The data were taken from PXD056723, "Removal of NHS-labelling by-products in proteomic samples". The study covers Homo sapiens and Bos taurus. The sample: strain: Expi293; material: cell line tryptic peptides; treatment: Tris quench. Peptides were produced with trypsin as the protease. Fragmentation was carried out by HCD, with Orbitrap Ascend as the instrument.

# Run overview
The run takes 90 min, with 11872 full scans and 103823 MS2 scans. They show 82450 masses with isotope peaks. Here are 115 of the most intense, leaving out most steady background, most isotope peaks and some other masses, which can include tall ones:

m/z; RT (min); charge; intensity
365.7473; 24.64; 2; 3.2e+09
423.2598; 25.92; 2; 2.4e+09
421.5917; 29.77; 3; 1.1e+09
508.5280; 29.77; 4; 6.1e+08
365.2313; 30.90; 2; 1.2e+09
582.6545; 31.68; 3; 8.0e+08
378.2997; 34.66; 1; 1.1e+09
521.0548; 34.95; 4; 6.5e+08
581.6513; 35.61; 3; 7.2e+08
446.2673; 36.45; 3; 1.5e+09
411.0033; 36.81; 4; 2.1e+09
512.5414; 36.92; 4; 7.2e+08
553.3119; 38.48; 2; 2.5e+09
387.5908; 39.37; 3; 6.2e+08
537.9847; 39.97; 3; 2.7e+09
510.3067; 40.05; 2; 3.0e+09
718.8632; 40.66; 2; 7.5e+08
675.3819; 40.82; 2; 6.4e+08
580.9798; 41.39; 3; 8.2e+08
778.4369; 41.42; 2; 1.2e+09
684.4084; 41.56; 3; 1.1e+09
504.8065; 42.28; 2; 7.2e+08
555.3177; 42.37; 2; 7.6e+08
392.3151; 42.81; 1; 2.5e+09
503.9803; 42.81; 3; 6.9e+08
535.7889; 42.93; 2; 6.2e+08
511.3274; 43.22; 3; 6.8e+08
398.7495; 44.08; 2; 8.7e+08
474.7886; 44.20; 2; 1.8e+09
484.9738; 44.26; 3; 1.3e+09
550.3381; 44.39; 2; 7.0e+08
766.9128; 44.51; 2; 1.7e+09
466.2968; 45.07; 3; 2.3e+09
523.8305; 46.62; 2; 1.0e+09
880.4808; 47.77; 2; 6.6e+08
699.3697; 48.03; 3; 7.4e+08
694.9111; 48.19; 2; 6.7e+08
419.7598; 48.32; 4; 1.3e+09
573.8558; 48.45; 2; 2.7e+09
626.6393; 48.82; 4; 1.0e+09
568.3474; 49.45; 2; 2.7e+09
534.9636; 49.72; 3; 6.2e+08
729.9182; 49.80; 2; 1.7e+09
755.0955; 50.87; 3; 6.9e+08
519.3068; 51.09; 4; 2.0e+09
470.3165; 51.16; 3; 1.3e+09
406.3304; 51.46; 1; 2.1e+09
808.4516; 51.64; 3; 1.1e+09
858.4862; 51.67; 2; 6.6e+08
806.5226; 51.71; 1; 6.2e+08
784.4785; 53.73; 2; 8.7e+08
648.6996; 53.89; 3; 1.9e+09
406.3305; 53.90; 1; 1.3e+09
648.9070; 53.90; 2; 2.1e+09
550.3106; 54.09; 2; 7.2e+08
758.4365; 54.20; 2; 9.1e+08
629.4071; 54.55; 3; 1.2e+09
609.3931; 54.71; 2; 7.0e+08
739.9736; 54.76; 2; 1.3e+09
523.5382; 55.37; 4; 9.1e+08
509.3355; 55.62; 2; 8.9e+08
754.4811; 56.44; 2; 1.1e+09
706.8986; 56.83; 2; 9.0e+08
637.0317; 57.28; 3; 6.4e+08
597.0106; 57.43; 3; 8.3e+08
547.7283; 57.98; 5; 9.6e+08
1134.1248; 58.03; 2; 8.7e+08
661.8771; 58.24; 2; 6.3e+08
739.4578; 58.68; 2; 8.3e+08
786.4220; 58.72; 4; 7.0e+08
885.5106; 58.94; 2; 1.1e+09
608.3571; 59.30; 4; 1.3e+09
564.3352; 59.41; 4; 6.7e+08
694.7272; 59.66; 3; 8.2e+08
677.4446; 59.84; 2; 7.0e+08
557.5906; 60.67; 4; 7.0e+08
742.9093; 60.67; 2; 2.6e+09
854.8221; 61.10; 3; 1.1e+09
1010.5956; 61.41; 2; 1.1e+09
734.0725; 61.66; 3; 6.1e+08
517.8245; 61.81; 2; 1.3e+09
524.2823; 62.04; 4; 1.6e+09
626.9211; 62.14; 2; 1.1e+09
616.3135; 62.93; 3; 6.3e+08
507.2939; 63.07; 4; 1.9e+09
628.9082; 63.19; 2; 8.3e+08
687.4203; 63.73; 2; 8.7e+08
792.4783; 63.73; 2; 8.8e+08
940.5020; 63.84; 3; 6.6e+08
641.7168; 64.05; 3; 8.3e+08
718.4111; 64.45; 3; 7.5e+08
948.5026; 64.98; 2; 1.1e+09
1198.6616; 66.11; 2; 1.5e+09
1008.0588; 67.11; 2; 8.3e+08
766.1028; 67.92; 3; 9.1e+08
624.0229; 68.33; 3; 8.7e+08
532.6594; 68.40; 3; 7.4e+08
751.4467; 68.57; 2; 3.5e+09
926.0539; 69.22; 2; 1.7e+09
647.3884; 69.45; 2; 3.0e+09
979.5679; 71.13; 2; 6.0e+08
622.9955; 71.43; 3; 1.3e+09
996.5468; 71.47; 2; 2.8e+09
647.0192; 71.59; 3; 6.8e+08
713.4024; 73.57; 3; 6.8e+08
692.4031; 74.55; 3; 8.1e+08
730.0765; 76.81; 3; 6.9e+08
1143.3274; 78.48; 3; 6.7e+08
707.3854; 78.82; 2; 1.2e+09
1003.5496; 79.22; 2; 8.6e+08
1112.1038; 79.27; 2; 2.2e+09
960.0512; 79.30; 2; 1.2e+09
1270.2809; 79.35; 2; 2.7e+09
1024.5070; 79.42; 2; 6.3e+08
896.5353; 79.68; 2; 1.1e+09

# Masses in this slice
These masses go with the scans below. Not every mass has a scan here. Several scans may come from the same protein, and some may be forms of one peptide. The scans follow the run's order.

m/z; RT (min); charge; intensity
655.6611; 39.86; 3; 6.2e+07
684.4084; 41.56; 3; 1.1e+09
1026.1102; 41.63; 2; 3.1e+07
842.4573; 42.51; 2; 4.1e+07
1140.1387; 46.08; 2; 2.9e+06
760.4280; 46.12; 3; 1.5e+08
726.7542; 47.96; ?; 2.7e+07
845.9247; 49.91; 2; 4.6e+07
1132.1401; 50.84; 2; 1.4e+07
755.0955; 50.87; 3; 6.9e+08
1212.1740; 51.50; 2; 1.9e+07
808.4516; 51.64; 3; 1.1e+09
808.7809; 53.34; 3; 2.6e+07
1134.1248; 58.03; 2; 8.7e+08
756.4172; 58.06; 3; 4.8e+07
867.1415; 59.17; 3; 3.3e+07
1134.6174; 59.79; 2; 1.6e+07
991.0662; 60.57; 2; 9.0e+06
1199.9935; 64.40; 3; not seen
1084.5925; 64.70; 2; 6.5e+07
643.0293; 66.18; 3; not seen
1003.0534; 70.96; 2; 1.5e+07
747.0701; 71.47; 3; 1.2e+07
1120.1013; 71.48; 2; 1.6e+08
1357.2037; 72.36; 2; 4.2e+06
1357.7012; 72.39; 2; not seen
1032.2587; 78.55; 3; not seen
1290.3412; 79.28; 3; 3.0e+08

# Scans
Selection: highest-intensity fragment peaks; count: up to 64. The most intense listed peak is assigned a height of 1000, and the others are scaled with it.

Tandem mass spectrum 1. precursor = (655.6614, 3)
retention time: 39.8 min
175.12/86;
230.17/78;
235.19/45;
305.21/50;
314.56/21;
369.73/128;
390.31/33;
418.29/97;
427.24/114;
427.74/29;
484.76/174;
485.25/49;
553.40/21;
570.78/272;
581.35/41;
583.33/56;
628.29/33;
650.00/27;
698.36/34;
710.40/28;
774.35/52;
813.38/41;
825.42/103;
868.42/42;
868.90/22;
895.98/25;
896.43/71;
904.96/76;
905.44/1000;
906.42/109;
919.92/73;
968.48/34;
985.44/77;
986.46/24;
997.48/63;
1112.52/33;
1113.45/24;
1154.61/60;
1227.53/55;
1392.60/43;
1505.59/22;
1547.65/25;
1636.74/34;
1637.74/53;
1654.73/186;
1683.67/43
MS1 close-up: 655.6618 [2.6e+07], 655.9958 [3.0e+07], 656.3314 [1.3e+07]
Sequence: [+304.2071]-IYEDGDDDMK[+304.2071]R - 0.99
Source protein: Calcyclin-binding protein (CACYBP, Q9HB71)
Labelled peaks:
* 570.78 = y7++
* 484.76 = y5++
* 369.73 = y3++
* 427.24 = y4++
* 825.42 = b4
* 418.29 = b1
* 175.12 = y1
* 997.48 = b6
* 1227.53 = b8
* 774.35 = y10++
* 305.21 = cleaved tag
* 581.35 = b2
* 628.29 = y8++
* 390.31 = a1
* 1112.52 = b7
* 710.40 = b3
* 650.00 = precursor-NH3+++

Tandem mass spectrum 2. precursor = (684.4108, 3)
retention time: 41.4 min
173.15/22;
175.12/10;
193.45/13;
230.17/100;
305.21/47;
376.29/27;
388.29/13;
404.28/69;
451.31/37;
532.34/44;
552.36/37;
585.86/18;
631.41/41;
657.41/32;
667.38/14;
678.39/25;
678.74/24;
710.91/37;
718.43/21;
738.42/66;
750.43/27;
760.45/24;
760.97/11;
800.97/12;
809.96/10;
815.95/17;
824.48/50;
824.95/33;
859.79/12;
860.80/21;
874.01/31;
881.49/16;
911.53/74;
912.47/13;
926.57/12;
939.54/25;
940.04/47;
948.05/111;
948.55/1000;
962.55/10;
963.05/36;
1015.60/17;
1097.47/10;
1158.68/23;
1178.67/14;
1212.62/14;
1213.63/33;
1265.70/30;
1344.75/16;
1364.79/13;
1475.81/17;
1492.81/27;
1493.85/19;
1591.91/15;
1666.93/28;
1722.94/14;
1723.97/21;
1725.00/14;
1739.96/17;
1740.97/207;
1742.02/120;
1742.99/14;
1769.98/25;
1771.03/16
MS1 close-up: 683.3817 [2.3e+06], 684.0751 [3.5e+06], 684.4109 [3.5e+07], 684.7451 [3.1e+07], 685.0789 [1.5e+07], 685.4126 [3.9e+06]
Sequence: [+304.2071]-VQVSYK[+304.2071]GETK[+304.2071] - 0.99
Source protein: Heat shock 70 kDa protein 1A (HSPA1A, P0DMV8) (or a close relative)
Labelled peaks:
* 404.28 = b1
* 738.42 = y4
* 824.48 = y9++
* 305.21 = cleaved tag
* 532.34 = b2
* 631.41 = b3
* 552.36 = y2
* 710.91 = y7++
* 451.31 = y1
* 657.41 = b6++
* 376.29 = a1
* 750.43 = b8++
* 678.74 = precursor-NH3+++
* 760.45 = y8++
* 718.43 = b4
* 585.86 = y5++
* 815.95 = y9-NH3++
* 881.49 = b5
* 800.97 = b9++

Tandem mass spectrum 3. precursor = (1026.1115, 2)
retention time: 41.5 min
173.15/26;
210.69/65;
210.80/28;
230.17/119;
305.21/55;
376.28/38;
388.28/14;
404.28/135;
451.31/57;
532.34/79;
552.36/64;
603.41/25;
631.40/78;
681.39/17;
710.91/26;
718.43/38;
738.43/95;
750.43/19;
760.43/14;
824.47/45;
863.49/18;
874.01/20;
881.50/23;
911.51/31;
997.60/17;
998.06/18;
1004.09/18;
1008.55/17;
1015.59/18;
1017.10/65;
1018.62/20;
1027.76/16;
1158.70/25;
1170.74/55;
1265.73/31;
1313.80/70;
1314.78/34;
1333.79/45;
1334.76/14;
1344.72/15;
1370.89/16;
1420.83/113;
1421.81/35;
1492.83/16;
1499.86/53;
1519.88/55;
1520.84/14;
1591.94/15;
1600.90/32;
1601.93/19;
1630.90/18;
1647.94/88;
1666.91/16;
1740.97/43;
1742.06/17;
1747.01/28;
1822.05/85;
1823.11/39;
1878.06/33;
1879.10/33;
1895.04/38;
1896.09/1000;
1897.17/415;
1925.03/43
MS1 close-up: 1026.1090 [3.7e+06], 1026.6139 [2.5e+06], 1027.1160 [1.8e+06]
Same neutral mass as scan 2, at another charge and at about the same time. The peaks in common include that scan's b4, b5, b8++, y1, y2, y4, y7++ and y9++.
Sequence: [+304.2071]-VQVSYK[+304.2071]GETK[+304.2071] - 0.99
Source protein: Heat shock 70 kDa protein 1A (HSPA1A, P0DMV8) (or a close relative)
Labelled peaks:
* 404.28 = b1
* 1420.83 = y7
* 738.43 = y4
* 1647.94 = y9
* 532.34 = b2
* 631.40 = b3
* 1313.80 = b6
* 1017.10 = precursor-H2O++
* 552.36 = y2
* 451.31 = y1
* 1519.88 = y8
* 305.21 = cleaved tag
* 1170.74 = y5
* 1499.86 = b8
* 824.47 = y9++
* 1333.79 = y6
* 718.43 = b4
* 376.28 = a1
* 1600.90 = b9
* 710.91 = y7++
* 603.41 = a3
* 881.50 = b5
* 750.43 = b8++
* 863.49 = b5-H2O
* 1630.90 = y9-NH3
* 681.39 = y3

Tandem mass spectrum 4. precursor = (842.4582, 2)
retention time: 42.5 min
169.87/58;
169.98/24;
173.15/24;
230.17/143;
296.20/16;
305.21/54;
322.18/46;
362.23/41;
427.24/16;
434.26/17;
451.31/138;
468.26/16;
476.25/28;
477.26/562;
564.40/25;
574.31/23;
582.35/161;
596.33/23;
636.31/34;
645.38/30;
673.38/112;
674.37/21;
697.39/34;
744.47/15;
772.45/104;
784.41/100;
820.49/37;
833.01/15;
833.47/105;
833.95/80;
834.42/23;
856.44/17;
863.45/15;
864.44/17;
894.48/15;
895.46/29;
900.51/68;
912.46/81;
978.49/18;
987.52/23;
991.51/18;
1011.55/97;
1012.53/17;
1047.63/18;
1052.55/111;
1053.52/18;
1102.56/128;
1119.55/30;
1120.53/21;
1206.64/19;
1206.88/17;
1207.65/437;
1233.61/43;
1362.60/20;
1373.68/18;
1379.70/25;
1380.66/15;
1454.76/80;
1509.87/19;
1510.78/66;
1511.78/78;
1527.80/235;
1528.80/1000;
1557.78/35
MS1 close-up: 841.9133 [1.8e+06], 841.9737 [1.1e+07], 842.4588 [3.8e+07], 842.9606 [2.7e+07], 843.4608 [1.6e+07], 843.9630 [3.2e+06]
Sequence: [+304.2071]-GDPVVQSDMK[+304.2071] - 0.99
Source protein: Heat shock 70 kDa protein 1A (HSPA1A, P0DMV8) (or a close relative)
Labelled peaks:
* 477.26 = b2
* 1207.65 = y8
* 582.35 = y2
* 451.31 = y1
* 1102.56 = b8
* 673.38 = b4
* 772.45 = b5
* 784.41 = y4
* 1011.55 = y6
* 912.46 = y5
* 833.95 = precursor-NH3++
* 900.51 = b6
* 305.21 = cleaved tag
* 1233.61 = b9
* 362.23 = b1
* 697.39 = y3
* 645.38 = a4
* 574.31 = b3
* 296.20 = PVV internal

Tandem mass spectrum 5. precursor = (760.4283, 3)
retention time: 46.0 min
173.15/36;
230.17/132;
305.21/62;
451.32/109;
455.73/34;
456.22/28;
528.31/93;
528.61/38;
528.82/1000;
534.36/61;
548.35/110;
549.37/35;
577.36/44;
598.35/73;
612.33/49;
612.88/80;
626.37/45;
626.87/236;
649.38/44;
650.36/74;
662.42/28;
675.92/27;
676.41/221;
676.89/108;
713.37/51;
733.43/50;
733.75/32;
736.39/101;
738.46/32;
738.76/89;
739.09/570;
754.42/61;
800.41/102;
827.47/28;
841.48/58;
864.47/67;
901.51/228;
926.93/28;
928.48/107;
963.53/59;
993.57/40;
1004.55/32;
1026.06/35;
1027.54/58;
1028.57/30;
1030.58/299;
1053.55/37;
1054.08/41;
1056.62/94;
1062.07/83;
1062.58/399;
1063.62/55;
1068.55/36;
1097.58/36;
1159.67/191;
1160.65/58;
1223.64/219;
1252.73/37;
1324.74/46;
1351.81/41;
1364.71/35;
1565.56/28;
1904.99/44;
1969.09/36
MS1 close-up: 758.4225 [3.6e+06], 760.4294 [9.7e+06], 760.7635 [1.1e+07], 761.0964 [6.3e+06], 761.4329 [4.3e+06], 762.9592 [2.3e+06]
Sequence: [+304.2071]-K[+304.2071]FGDPVVQSDM[+15.9949]K[+304.2071] - 0.99
Source protein: Heat shock 70 kDa protein 1A (HSPA1A, P0DMV8) (or a close relative)
Labelled peaks:
* 528.82 = b4++
* 739.09 = precursor-CH4SO+++
* 626.87 = b6++
* 676.41 = b7++
* 1223.64 = y8
* 451.32 = y1
* 928.48 = y5
* 800.41 = y4
* 1056.62 = b4
* 598.35 = y2
* 864.47 = y5-CH4SO
* 305.21 = cleaved tag
* 754.42 = precursor-H2O+++
* 841.48 = b10++
* 1027.54 = y6
* 713.37 = y3
* 612.33 = y8++
* 649.38 = y3-CH4SO
* 1351.81 = b7
* 1252.73 = b6
* 455.73 = y5-H2O++
* 456.22 = y5-NH3++

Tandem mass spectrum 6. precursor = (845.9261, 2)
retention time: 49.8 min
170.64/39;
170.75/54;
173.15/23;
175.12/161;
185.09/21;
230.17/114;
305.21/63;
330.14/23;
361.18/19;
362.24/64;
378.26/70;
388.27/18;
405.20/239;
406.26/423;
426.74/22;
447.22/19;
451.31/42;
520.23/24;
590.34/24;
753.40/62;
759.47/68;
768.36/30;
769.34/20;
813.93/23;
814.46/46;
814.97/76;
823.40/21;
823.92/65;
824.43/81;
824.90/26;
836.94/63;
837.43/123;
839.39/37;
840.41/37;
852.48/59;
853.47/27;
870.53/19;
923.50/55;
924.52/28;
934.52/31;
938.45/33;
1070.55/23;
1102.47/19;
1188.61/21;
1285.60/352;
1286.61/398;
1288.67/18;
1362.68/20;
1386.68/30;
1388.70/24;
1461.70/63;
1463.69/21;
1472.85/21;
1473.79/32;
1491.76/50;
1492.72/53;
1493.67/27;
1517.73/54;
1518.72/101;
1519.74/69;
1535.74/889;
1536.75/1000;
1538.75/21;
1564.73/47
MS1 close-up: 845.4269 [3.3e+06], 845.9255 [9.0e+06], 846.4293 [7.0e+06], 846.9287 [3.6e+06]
Sequence: [+304.2071]-TPSYVAFTDTER - 0.99
Source protein: Heat shock 70 kDa protein 1A (HSPA1A, P0DMV8) (or a close relative)
Labelled peaks:
* 406.26 = b1
* 1286.61 = y11 iso1
* 1285.60 = y11
* 405.20 = y3
* 175.12 = y1
* 837.43 = precursor-NH3++
* 378.26 = a1
* 836.94 = precursor-H2O++
* 305.21 = cleaved tag
* 753.40 = b4
* 852.48 = b5
* 923.50 = b6
* 839.39 = y7
* 938.45 = y8
* 768.36 = y6
* 590.34 = b3
* 520.23 = y4
* 447.22 = PSYV internal

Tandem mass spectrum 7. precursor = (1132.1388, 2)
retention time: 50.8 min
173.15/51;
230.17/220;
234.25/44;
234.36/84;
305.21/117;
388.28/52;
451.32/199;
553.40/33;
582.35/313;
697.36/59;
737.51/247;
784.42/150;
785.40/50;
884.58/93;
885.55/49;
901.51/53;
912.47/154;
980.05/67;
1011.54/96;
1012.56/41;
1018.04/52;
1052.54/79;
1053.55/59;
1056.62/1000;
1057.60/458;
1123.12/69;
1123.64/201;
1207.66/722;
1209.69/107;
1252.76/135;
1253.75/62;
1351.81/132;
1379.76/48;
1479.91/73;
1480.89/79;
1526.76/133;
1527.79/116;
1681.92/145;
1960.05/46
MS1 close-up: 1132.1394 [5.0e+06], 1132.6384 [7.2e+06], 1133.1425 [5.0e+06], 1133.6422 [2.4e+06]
Compared with scan 5, the neutral mass is about 16.00 Da lighter. Recurring here: scan 5's b4, b7 and y1. Shifted by that mass: scan 5's y2 to 582.35, y4 to 784.42, y5 to 912.47, y6 to 1011.54, y8 to 1207.66.
Sequence: [+304.2071]-K[+304.2071]FGDPVVQSDMK[+304.2071] - 0.99
Source protein: Heat shock 70 kDa protein 1A (HSPA1A, P0DMV8) (or a close relative)
Labelled peaks:
* 1056.62 = b4
* 1207.66 = y8
* 582.35 = y2
* 737.51 = b1
* 1123.64 = precursor-NH3++
* 451.32 = y1
* 912.47 = y5
* 784.42 = y4
* 1681.92 = b10
* 1252.76 = b6
* 1526.76 = y11
* 1351.81 = b7
* 305.21 = cleaved tag
* 1011.54 = y6
* 884.58 = b2

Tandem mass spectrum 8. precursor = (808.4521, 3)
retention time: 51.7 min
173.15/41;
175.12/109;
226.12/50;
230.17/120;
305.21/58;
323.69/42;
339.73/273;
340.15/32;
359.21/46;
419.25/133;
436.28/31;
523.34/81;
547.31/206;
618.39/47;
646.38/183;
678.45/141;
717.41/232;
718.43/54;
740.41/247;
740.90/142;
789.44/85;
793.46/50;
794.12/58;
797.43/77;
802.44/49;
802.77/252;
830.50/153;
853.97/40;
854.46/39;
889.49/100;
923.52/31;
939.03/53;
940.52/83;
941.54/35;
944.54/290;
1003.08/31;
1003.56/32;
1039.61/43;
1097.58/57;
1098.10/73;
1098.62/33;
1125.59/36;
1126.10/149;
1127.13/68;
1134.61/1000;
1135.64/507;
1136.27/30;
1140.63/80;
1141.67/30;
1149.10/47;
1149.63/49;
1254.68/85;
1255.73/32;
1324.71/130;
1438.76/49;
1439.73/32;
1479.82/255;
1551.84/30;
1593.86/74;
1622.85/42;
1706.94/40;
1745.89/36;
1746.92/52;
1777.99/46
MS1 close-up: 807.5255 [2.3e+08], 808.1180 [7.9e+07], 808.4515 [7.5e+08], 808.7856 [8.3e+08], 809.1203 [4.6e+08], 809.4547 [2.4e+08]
Sequence: [+304.2071]-NQVALNPQNTVFDAK[+304.2071]R - 0.99
Source protein: Heat shock 70 kDa protein 1A (HSPA1A, P0DMV8) (or a close relative)
Labelled peaks:
* 944.54 = b6
* 339.73 = y3++
* 1479.82 = y10
* 802.77 = precursor-NH3+++
* 740.41 = y10++
* 717.41 = b4
* 547.31 = b2
* 646.38 = b3
* 830.50 = b5
* 678.45 = y3
* 419.25 = b1
* 175.12 = y1
* 889.49 = y13++
* 1254.68 = y8
* 797.43 = y11++
* 1593.86 = y11
* 305.21 = cleaved tag
* 939.03 = y14++
* 226.12 = PQ internal
* 802.44 = precursor-H2O+++
* 618.39 = a3
* 1777.99 = y13
* 1039.61 = y6
* 853.97 = y12++
* 1706.94 = y12
* 1745.89 = b13
* 923.52 = y5-NH3

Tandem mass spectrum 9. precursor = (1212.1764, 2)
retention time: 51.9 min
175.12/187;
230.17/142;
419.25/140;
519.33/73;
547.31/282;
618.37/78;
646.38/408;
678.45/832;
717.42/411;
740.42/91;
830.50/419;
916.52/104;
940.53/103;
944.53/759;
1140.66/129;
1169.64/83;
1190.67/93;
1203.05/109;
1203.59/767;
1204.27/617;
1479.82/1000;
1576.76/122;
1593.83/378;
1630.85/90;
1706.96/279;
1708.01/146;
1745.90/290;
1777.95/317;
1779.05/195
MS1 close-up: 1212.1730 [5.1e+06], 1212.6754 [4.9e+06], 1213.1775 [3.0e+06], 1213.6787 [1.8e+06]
The same neutral mass as scan 8, at another charge and at about the same time. The peaks in common include scan 8's b6, b13, y1, y3, y10, y10++, y11 and y12.
Sequence: [+304.2071]-NQVALNPQNTVFDAK[+304.2071]R - 0.99
Source protein: Heat shock 70 kDa protein 1A (HSPA1A, P0DMV8) (or a close relative)
Labelled peaks:
* 1479.82 = y10
* 678.45 = y3
* 944.53 = b6
* 830.50 = b5
* 717.42 = b4
* 646.38 = b3
* 1593.83 = y11
* 1777.95 = y13
* 1745.90 = b13
* 547.31 = b2
* 1706.96 = y12
* 175.12 = y1
* 419.25 = b1
* 1140.66 = y7
* 940.53 = y5
* 740.42 = y10++
* 1630.85 = b12
* 1169.64 = b8
* 618.37 = a3
* 519.33 = a2

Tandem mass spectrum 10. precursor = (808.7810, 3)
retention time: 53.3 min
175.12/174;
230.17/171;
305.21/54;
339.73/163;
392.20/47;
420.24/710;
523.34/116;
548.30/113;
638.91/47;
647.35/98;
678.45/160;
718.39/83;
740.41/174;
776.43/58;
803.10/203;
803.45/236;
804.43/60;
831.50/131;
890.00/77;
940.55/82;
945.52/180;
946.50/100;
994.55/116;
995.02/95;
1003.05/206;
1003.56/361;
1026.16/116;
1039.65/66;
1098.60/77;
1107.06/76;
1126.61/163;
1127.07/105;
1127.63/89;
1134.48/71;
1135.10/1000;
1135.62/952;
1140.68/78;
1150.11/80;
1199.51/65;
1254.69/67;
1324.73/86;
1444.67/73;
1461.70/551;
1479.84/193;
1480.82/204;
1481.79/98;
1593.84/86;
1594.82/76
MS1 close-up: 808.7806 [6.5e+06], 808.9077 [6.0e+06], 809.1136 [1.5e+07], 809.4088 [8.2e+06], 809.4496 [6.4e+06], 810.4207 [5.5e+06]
Relative to scan 9, the neutral mass is about 0.98 Da heavier. Recurring here: that scan's y1, y3, y5, y7, y10, y10++ and y11. Moved by the same mass: scan 9's b1 to 420.24, b2 to 548.30, b3 to 647.35, b4 to 718.39, b6 to 945.52.
Sequence: [+304.2071]-N[+0.9840]QVALNPQNTVFDAK[+304.2071]R - 0.98
Source protein: Heat shock 70 kDa protein 1A (HSPA1A, P0DMV8) (or a close relative)
Labelled peaks:
* 420.24 = b1
* 1003.05 = y15++
* 803.10 = precursor-NH3+++
* 1479.84 = y10
* 945.52 = b6
* 175.12 = y1
* 740.41 = y10++
* 339.73 = y3++
* 678.45 = y3
* 831.50 = b5
* 994.55 = y15-NH3++
* 548.30 = b2
* 647.35 = b3
* 1593.84 = y11
* 718.39 = b4
* 940.55 = y5
* 1140.68 = y7
* 1254.69 = y8

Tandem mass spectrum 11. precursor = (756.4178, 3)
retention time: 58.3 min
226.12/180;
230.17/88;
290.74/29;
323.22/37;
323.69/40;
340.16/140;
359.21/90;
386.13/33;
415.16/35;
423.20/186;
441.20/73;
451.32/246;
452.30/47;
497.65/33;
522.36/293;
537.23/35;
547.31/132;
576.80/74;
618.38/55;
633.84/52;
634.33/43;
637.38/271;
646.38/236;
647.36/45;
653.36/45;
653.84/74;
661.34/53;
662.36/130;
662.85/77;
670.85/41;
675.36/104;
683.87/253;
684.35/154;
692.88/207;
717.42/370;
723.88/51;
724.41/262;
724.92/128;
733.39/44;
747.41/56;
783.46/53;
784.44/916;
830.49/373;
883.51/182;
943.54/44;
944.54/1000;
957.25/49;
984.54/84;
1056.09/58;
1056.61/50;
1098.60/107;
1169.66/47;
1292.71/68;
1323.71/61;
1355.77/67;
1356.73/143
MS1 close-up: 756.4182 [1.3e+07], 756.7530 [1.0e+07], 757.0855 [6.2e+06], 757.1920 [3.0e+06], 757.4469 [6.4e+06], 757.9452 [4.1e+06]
Against scan 8, the neutral mass is about 156.10 Da lighter. The peaks in common include scan 8's b2, b3, b4, b5 and b6. Shifted by that mass, divided by the ion's charge: that scan's y3 to 522.36 (y2 here), y6 to 883.51 (y5 here), y8 to 1098.60 (y7 here), y10 to 1323.71 (y9 here), y10++ to 662.36 (y9++ here).
Sequence: [+304.2071]-NQVALNPQNTVFDAK[+304.2071] - 0.99
Source protein: Heat shock 70 kDa protein 1A (HSPA1A, P0DMV8) (or a close relative)
Labelled peaks:
* 944.54 = b6
* 784.44 = y4
* 830.49 = b5
* 717.42 = b4
* 522.36 = y2
* 637.38 = y3
* 451.32 = y1
* 646.38 = b3
* 883.51 = y5
* 226.12 = PQ internal
* 340.16 = NPQ internal
* 547.31 = b2
* 662.36 = y9++
* 1098.60 = y7
* 653.84 = y9-NH3++
* 1323.71 = y9
* 618.38 = a3
* 1169.66 = b8
* 653.36 = y9-H2O++

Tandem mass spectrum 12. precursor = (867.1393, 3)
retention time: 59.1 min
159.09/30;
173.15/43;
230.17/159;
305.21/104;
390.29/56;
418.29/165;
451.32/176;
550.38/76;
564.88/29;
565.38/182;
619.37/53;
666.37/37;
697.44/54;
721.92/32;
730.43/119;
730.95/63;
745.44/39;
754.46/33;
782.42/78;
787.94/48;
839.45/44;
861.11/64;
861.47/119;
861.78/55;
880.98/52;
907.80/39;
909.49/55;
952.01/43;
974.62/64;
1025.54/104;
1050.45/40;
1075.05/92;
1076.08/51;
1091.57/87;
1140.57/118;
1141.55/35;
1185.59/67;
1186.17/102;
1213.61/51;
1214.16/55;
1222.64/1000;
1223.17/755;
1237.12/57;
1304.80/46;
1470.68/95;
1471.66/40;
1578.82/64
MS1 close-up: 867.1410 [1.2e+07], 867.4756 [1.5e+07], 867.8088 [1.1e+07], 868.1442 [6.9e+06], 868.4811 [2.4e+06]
Sequence: [+304.2071]-ISNYGWDQSDK[+304.2071]FVK[+304.2071] - 0.99
Source protein: Calcyclin-binding protein (CACYBP, Q9HB71)
Labelled peaks:
* 565.38 = y4++
* 451.32 = y1
* 418.29 = b1
* 861.47 = precursor-NH3+++
* 730.43 = y7++
* 1140.57 = b7
* 305.21 = cleaved tag
* 1025.54 = b6
* 1470.68 = b10
* 1075.05 = b13++
* 1091.57 = y13++
* 782.42 = b4
* 550.38 = y2
* 390.29 = a1
* 909.49 = y10++
* 697.44 = y3
* 619.37 = b3
* 880.98 = y9++
* 787.94 = y8++
* 839.45 = b5
* 952.01 = b11++
* 721.92 = y7-NH3++
* 159.09 = imm. W

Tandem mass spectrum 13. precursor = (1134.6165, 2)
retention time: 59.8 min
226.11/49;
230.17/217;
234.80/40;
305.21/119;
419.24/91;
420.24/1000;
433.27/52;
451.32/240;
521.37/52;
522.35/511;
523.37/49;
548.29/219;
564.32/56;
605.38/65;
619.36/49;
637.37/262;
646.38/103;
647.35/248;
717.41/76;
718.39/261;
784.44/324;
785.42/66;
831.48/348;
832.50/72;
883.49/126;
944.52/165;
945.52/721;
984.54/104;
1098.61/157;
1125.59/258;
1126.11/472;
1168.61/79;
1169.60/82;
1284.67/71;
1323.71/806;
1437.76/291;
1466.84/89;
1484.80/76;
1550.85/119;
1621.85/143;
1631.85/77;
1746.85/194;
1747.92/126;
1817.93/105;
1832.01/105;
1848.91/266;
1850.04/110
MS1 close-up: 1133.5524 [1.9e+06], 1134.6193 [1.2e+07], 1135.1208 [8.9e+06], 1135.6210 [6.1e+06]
Compared with scan 11, this peptide measures about 0.99 Da heavier. Shared peaks include scan 11's y1, y2, y3, y4, y7 and y9. Moved by the same mass: that scan's b2 to 548.29, b4 to 718.39, b5 to 831.48, b6 to 945.52.
Sequence: [+304.2071]-N[+0.9840]QVALNPQNTVFDAK[+304.2071] - 0.98
Source protein: Heat shock 70 kDa protein 1A (HSPA1A, P0DMV8) (or a close relative)
Labelled peaks:
* 420.24 = b1
* 1323.71 = y9
* 945.52 = b6
* 522.35 = y2
* 1126.11 = precursor-NH3++
* 831.48 = b5
* 784.44 = y4
* 1437.76 = y10
* 637.37 = y3
* 718.39 = b4
* 1125.59 = precursor-H2O++
* 451.32 = y1
* 548.29 = b2
* 1746.85 = b13
* 1098.61 = y7
* 1621.85 = y12
* 305.21 = cleaved tag
* 1550.85 = y11
* 1817.93 = b14
* 1832.01 = y14-NH3
* 984.54 = y6
* 1631.85 = b12
* 1484.80 = b11
* 1284.67 = b9
* 619.36 = a3

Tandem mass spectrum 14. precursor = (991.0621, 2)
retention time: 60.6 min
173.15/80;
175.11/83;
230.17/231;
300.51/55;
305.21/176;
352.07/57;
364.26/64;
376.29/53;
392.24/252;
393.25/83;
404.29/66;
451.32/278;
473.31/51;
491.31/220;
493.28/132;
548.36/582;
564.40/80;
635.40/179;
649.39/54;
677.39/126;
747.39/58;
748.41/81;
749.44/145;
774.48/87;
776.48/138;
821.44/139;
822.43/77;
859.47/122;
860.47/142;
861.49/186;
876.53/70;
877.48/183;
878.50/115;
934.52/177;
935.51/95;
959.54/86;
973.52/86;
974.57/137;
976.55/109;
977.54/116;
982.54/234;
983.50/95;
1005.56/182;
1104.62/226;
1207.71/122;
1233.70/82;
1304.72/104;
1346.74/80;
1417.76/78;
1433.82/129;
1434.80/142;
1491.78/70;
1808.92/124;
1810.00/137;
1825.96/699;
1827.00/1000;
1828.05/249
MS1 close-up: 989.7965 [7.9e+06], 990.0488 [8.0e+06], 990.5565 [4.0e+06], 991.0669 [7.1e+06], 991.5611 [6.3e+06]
Sequence: [+304.2071]-SVWGSLAVQNSPK[+304.2071] - 0.99
Source protein: Negative elongation factor E (NELFE, P18615)
Labelled peaks:
* 548.36 = y2
* 451.32 = y1
* 392.24 = b1
* 982.54 = precursor-NH3++
* 1104.62 = b8
* 491.31 = b2
* 1005.56 = b7
* 635.40 = y3
* 934.52 = b6
* 305.21 = cleaved tag
* 749.44 = y4
* 860.47 = y5-NH3
* 821.44 = b5
* 677.39 = b3
* 859.47 = y5-H2O
* 976.55 = y6
* 1304.72 = y10
* 959.54 = y6-NH3
* 1346.74 = b10
* 364.26 = a1
* 649.39 = a3

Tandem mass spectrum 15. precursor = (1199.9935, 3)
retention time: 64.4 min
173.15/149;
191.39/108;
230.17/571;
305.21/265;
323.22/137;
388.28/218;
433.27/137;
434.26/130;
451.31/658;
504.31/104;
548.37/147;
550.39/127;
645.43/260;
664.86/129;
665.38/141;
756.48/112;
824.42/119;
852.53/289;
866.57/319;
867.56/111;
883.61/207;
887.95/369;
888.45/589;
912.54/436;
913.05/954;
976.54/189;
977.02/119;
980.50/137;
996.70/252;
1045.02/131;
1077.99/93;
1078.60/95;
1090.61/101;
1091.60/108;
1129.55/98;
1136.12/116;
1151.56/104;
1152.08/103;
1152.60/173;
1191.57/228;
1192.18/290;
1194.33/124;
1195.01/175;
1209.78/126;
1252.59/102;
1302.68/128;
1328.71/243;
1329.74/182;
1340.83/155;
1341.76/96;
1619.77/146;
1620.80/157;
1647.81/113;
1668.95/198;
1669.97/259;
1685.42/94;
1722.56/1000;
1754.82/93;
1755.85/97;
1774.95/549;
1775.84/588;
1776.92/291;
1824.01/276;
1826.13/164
Sequence: [+304.2071]-EK[+304.2071]PSYDTETDPSEGLMNVLK[+304.2071]K[+304.2071] - 0.90
Source protein: Calcyclin-binding protein (CACYBP, Q9HB71)
Labelled peaks:
* 451.31 = y1
* 888.45 = b10++ iso1
* 912.54 = y11++
* 887.95 = b10++
* 866.57 = b2
* 305.21 = cleaved tag
* 996.70 = y3
* 1328.71 = b6
* 883.61 = y2
* 1340.83 = y6
* 434.26 = b1
* 664.86 = b6++
* 1194.33 = precursor-NH3+++
* 1129.55 = b15++

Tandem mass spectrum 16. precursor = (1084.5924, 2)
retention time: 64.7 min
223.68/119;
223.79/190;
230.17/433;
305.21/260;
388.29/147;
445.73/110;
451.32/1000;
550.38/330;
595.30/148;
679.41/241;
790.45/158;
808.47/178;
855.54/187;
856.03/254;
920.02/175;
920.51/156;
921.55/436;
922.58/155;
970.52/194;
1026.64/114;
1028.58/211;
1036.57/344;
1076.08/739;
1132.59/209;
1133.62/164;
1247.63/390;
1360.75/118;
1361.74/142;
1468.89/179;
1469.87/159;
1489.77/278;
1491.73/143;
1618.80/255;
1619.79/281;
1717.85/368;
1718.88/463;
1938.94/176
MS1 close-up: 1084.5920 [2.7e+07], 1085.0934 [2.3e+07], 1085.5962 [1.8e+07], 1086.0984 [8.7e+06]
Sequence: [+42.0106]-ASEELQK[+304.2071]DLEEVK[+304.2071] - 0.99
Source protein: Calcyclin-binding protein (CACYBP, Q9HB71)
Labelled peaks:
* 451.32 = y1
* 1076.08 = precursor-NH3++
* 921.55 = y5
* 1247.63 = b8
* 1717.85 = b12
* 1036.57 = y6
* 550.38 = y2
* 1619.79 = b11 iso1
* 1489.77 = b10
* 305.21 = cleaved tag
* 1618.80 = b11
* 679.41 = y3
* 1132.59 = b7
* 1468.89 = y7
* 808.47 = y4
* 920.02 = y10++
* 790.45 = y4-H2O
* 1360.75 = b9

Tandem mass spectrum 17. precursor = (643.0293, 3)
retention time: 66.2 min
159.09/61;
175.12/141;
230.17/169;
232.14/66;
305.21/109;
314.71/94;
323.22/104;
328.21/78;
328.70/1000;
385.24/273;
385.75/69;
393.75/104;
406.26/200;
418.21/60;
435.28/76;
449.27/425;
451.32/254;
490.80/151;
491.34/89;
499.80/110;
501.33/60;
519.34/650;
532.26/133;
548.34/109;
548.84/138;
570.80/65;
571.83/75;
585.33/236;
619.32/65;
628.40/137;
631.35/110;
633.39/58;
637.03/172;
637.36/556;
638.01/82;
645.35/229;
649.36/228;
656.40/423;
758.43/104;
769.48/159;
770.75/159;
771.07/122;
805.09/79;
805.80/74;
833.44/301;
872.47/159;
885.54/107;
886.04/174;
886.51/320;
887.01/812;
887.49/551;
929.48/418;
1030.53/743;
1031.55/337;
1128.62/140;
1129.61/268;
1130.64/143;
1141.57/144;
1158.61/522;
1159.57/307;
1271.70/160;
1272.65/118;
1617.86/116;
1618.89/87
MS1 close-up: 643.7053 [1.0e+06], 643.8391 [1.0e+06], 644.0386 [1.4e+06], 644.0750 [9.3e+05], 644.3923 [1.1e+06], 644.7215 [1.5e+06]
Sequence: [+304.2071]-TLHLQTGNLLNWGR - 0.99
Source protein: Glutamate--cysteine ligase regulatory subunit (GCLM, P48507)
Labelled peaks:
* 328.70 = b3++
* 1030.53 = y9
* 519.34 = b2
* 637.36 = precursor-NH3+++
* 1158.61 = y10
* 449.27 = b5++
* 656.40 = b3
* 929.48 = y8
* 385.24 = b4++
* 585.33 = b8++
* 645.35 = y5
* 406.26 = b1
* 637.03 = precursor-H2O+++
* 1271.70 = y11
* 769.48 = b4
* 872.47 = y7
* 490.80 = b6-H2O++
* 1141.57 = y10-NH3
* 175.12 = y1
* 628.40 = a3
* 532.26 = y4
* 499.80 = b6++
* 305.21 = cleaved tag
* 758.43 = y6
* 491.34 = a2
* 232.14 = y2
* 570.80 = y10-H2O++
* 159.09 = imm. W
* 501.33 = b2-H2O

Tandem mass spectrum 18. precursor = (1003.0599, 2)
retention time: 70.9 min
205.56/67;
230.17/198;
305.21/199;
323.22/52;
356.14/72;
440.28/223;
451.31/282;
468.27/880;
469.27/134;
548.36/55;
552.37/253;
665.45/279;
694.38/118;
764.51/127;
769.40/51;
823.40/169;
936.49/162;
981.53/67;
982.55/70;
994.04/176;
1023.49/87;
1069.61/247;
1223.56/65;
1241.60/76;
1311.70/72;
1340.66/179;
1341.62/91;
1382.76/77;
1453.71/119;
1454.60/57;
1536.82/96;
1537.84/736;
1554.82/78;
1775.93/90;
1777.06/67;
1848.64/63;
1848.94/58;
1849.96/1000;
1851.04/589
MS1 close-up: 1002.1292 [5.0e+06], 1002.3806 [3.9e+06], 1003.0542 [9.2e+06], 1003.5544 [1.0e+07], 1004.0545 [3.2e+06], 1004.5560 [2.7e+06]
Sequence: [+304.2071]-YPEEISSMVLTK[+304.2071] - 0.90
Source protein: Heat shock 70 kDa protein 1A (HSPA1A, P0DMV8) (or a close relative)
Labelled peaks:
* 468.27 = b1
* 1537.84 = y11
* 451.31 = y1
* 665.45 = y3
* 552.37 = y2
* 1069.61 = y7
* 440.28 = a1
* 305.21 = cleaved tag
* 1340.66 = b9
* 994.04 = precursor-H2O++
* 823.40 = b4
* 936.49 = b5
* 764.51 = y4
* 694.38 = b3
* 1536.82 = b11-H2O
* 1554.82 = b11
* 1241.60 = b8
* 356.14 = PEE internal

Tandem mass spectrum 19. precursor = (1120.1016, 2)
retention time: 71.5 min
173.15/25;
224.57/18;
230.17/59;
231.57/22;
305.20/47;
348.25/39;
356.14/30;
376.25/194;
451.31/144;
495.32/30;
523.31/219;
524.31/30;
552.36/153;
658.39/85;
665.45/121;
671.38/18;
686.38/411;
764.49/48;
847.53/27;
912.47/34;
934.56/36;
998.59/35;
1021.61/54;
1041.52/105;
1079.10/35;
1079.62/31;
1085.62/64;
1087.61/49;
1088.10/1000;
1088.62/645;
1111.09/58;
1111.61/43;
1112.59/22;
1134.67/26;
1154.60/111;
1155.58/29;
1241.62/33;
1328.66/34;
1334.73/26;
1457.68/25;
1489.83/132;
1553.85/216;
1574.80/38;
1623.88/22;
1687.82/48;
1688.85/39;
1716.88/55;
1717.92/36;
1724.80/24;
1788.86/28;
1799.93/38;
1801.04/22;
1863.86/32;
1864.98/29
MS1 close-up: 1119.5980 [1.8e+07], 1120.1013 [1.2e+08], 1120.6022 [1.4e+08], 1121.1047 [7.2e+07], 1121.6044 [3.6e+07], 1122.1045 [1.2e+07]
Relative to scan 18, this peptide measures about 234.08 Da heavier. Shared peaks include that scan's y1, y2 and y3. Moved by the same mass: scan 18's y4 to 998.59 (y6 here).
Sequence: [+304.2071]-AFYPEEISSM[+15.9949]VLTK[+304.2071] - 0.99
Source protein: Heat shock 70 kDa protein 1A (HSPA1A, P0DMV8) (or a close relative)
Labelled peaks:
* 1088.10 = precursor-CH4SO++
* 686.38 = b3
* 523.31 = b2
* 1553.85 = y11
* 376.25 = b1
* 552.36 = y2
* 451.31 = y1
* 1489.83 = y11-CH4SO
* 665.45 = y3
* 1154.60 = b7
* 1041.52 = b6
* 658.39 = a3
* 1085.62 = y7
* 1111.09 = precursor-H2O++
* 1716.88 = y12
* 1021.61 = y7-CH4SO
* 1687.82 = b12
* 1111.61 = precursor-NH3++
* 348.25 = a1
* 1574.80 = b11
* 998.59 = y6
* 912.47 = b5
* 1328.66 = b9
* 1241.62 = b8
* 356.14 = PEE internal
* 495.32 = a2
* 1788.86 = b13
* 1457.68 = b10-H2O

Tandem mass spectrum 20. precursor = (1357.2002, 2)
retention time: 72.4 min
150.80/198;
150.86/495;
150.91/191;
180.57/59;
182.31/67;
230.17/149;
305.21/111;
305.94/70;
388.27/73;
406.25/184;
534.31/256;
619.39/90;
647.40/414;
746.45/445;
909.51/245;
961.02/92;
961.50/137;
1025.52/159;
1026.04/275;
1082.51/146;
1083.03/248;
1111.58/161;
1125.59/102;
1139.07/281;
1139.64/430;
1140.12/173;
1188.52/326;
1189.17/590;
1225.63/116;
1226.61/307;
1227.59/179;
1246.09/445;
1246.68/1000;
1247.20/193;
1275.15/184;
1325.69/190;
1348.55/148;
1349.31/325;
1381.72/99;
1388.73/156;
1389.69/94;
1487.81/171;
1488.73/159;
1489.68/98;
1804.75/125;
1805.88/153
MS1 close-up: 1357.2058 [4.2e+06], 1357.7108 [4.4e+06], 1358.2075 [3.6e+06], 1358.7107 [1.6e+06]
Sequence: [+304.2071]-TQIVYSDDVYK[+304.2071]ENLVDGF - 0.90
Source protein: Negative elongation factor E (NELFE, P18615)
Labelled peaks:
* 746.45 = b4
* 647.40 = b3
* 1226.61 = b8
* 534.31 = b2
* 909.51 = b5
* 1325.69 = b9
* 406.25 = b1
* 1487.81 = y10
* 1111.58 = b7
* 1025.52 = b12++
* 1488.73 = b10
* 1388.73 = y9
* 961.02 = b11++

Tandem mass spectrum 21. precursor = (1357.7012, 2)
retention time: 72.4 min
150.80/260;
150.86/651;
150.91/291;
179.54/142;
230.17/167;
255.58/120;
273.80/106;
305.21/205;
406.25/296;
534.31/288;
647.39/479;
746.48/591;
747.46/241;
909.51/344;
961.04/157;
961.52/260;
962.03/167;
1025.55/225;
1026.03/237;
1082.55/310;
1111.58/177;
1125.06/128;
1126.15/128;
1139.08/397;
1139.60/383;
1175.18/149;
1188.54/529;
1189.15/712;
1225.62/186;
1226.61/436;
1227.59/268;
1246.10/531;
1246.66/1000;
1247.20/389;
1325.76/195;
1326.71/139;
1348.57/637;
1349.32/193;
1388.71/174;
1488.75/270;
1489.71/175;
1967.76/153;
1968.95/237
Sequence: [+304.2071]-TQIVYSDDVYK[+304.2071]ENLVDGF picked at isotope +1 - 0.98
Source protein: Negative elongation factor E (NELFE, P18615)
Labelled peaks:
* 746.48 = b4
* 647.39 = b3
* 1226.61 = b8
* 1139.08 = b14++
* 909.51 = b5
* 1082.55 = b13++
* 406.25 = b1
* 534.31 = b2
* 1488.75 = b10
* 1025.55 = b12++
* 305.21 = cleaved tag
* 1111.58 = b7
* 1388.71 = y9
* 961.04 = b11++

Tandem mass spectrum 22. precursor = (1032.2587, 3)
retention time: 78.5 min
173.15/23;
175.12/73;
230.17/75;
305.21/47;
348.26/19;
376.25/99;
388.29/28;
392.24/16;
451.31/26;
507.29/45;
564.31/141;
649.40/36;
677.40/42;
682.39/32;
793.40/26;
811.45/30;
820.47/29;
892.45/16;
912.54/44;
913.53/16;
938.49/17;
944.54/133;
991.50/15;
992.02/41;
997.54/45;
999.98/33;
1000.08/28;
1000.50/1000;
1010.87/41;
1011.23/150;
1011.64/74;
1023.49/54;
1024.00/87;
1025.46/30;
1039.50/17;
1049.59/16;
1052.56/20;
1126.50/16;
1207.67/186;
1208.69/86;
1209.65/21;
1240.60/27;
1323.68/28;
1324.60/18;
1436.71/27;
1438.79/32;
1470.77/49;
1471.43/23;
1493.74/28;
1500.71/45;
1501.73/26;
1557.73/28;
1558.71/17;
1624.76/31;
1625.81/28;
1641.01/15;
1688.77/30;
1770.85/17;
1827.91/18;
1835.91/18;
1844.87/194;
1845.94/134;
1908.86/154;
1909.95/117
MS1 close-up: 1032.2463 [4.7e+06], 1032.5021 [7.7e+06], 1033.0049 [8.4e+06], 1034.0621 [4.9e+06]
Sequence: [+304.2071]-SYSM[+15.9949]IVNNLLK[+304.2071]PISVEGSSK[+304.2071] - 0.90
Source protein: Calcyclin-binding protein (CACYBP, Q9HB71)
Labelled peaks:
* 1207.67 = y9
* 944.54 = b11++
* 305.21 = cleaved tag
* 997.54 = y7
* 682.39 = y4
* 811.45 = y5
* 451.31 = y1
* 392.24 = b1
* 1049.59 = b13++

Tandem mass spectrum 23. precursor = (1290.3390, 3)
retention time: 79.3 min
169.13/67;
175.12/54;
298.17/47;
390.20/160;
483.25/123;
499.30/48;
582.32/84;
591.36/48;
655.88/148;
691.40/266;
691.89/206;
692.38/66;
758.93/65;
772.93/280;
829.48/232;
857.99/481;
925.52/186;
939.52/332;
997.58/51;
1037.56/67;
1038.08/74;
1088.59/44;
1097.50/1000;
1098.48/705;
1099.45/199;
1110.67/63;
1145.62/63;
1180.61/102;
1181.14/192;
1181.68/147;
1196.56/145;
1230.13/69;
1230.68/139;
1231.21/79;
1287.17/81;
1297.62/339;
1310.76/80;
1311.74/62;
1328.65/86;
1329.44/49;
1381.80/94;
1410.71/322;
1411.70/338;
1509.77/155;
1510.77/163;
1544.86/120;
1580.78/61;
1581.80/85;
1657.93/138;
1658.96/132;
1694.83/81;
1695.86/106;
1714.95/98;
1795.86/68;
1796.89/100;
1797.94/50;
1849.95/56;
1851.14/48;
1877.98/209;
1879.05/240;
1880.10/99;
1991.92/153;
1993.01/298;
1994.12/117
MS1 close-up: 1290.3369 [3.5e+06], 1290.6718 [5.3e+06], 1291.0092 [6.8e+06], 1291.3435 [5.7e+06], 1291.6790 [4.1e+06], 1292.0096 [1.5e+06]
Sequence: [+304.2071]-MK[+304.2071]EIAEAYLGYPVTNAVITVPAYFNDSQR - 0.99
Source protein: Heat shock 70 kDa protein 1A (HSPA1A, P0DMV8)
Labelled peaks:
* 1097.50 = y9
* 857.99 = b10++
* 1297.62 = y11
* 1411.70 = y12 iso1
* 939.52 = b11++
* 1410.71 = y12
* 772.93 = b8++
* 691.40 = b7++
* 829.48 = b9++
* 1877.98 = y17-NH3
* 1510.77 = y13 iso1
* 390.20 = y3
* 1509.77 = y13
* 655.88 = b6++
* 1196.56 = y10
* 1657.93 = b9
* 483.25 = PVTNA internal
* 1544.86 = b8
* 1714.95 = b10
* 1381.80 = b7
* 582.32 = PVTNAV internal
* 1694.83 = y15
* 1310.76 = b6
* 1795.86 = y16
* 1037.56 = b13++
* 1110.67 = b4
* 1580.78 = y14
* 175.12 = y1
* 997.58 = b3
* 591.36 = b5++
* 499.30 = b3++
* 298.17 = PVT internal

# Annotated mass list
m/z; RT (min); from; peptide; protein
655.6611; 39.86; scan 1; [+304.2071]-IYEDGDDDMK[+304.2071]R; CACYBP
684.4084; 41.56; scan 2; [+304.2071]-VQVSYK[+304.2071]GETK[+304.2071]; HSPA1A (or a close relative)
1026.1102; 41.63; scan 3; [+304.2071]-VQVSYK[+304.2071]GETK[+304.2071]; HSPA1A (or a close relative)
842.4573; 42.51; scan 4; [+304.2071]-GDPVVQSDMK[+304.2071]; HSPA1A (or a close relative)
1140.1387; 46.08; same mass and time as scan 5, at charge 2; [+304.2071]-K[+304.2071]FGDPVVQSDM[+15.9949]K[+304.2071]; HSPA1A (or a close relative)
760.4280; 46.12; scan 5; [+304.2071]-K[+304.2071]FGDPVVQSDM[+15.9949]K[+304.2071]; HSPA1A (or a close relative)
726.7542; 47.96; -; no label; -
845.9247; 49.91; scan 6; [+304.2071]-TPSYVAFTDTER; HSPA1A (or a close relative)
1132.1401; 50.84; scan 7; [+304.2071]-K[+304.2071]FGDPVVQSDMK[+304.2071]; HSPA1A (or a close relative)
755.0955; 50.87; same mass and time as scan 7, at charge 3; [+304.2071]-K[+304.2071]FGDPVVQSDMK[+304.2071]; HSPA1A (or a close relative)
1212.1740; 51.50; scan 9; [+304.2071]-NQVALNPQNTVFDAK[+304.2071]R; HSPA1A (or a close relative)
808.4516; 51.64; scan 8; [+304.2071]-NQVALNPQNTVFDAK[+304.2071]R; HSPA1A (or a close relative)
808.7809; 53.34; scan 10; [+304.2071]-N[+0.9840]QVALNPQNTVFDAK[+304.2071]R; HSPA1A (or a close relative)
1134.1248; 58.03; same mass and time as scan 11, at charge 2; [+304.2071]-NQVALNPQNTVFDAK[+304.2071]; HSPA1A (or a close relative)
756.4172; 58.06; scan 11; [+304.2071]-NQVALNPQNTVFDAK[+304.2071]; HSPA1A (or a close relative)
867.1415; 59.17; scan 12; [+304.2071]-ISNYGWDQSDK[+304.2071]FVK[+304.2071]; CACYBP
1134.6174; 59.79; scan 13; [+304.2071]-N[+0.9840]QVALNPQNTVFDAK[+304.2071]; HSPA1A (or a close relative)
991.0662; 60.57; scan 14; [+304.2071]-SVWGSLAVQNSPK[+304.2071]; NELFE
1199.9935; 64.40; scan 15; [+304.2071]-EK[+304.2071]PSYDTETDPSEGLMNVLK[+304.2071]K[+304.2071]; CACYBP
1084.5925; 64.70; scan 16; [+42.0106]-ASEELQK[+304.2071]DLEEVK[+304.2071]; CACYBP
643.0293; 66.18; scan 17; [+304.2071]-TLHLQTGNLLNWGR; GCLM
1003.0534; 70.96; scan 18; [+304.2071]-YPEEISSMVLTK[+304.2071]; HSPA1A (or a close relative)
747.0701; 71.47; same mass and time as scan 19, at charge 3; [+304.2071]-AFYPEEISSM[+15.9949]VLTK[+304.2071]; HSPA1A (or a close relative)
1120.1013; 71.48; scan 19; [+304.2071]-AFYPEEISSM[+15.9949]VLTK[+304.2071]; HSPA1A (or a close relative)
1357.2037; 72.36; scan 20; [+304.2071]-TQIVYSDDVYK[+304.2071]ENLVDGF; NELFE
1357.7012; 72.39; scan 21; [+304.2071]-TQIVYSDDVYK[+304.2071]ENLVDGF picked at isotope +1; NELFE
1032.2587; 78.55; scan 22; [+304.2071]-SYSM[+15.9949]IVNNLLK[+304.2071]PISVEGSSK[+304.2071]; CACYBP
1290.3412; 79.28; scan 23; [+304.2071]-MK[+304.2071]EIAEAYLGYPVTNAVITVPAYFNDSQR; HSPA1A

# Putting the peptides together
- Scans 1, 12, 15, 16 and 22: 5 peptides of Calcyclin-binding protein (CACYBP, Q9HB71). These scans cover residues 2-14, 75-88, 124-143 and 177-208 of its 228 residues.
- Scans 2, 3, 4, 5, 6, 7, 8, 9, 10, 11, 13, 18, 19 and 23: 9 peptides of Heat shock 70 kDa protein 1A (HSPA1A, P0DMV8). These scans cover residues 38-49, 57-72, 77-88 and 103-155 of its 641 residues. 8 of the peptides could also come from a close relative.
- Scans 14, 20 and 21: 2 peptides of Negative elongation factor E (NELFE, P18615). These scans cover residues 343-355 and 363-380 of its 380 residues.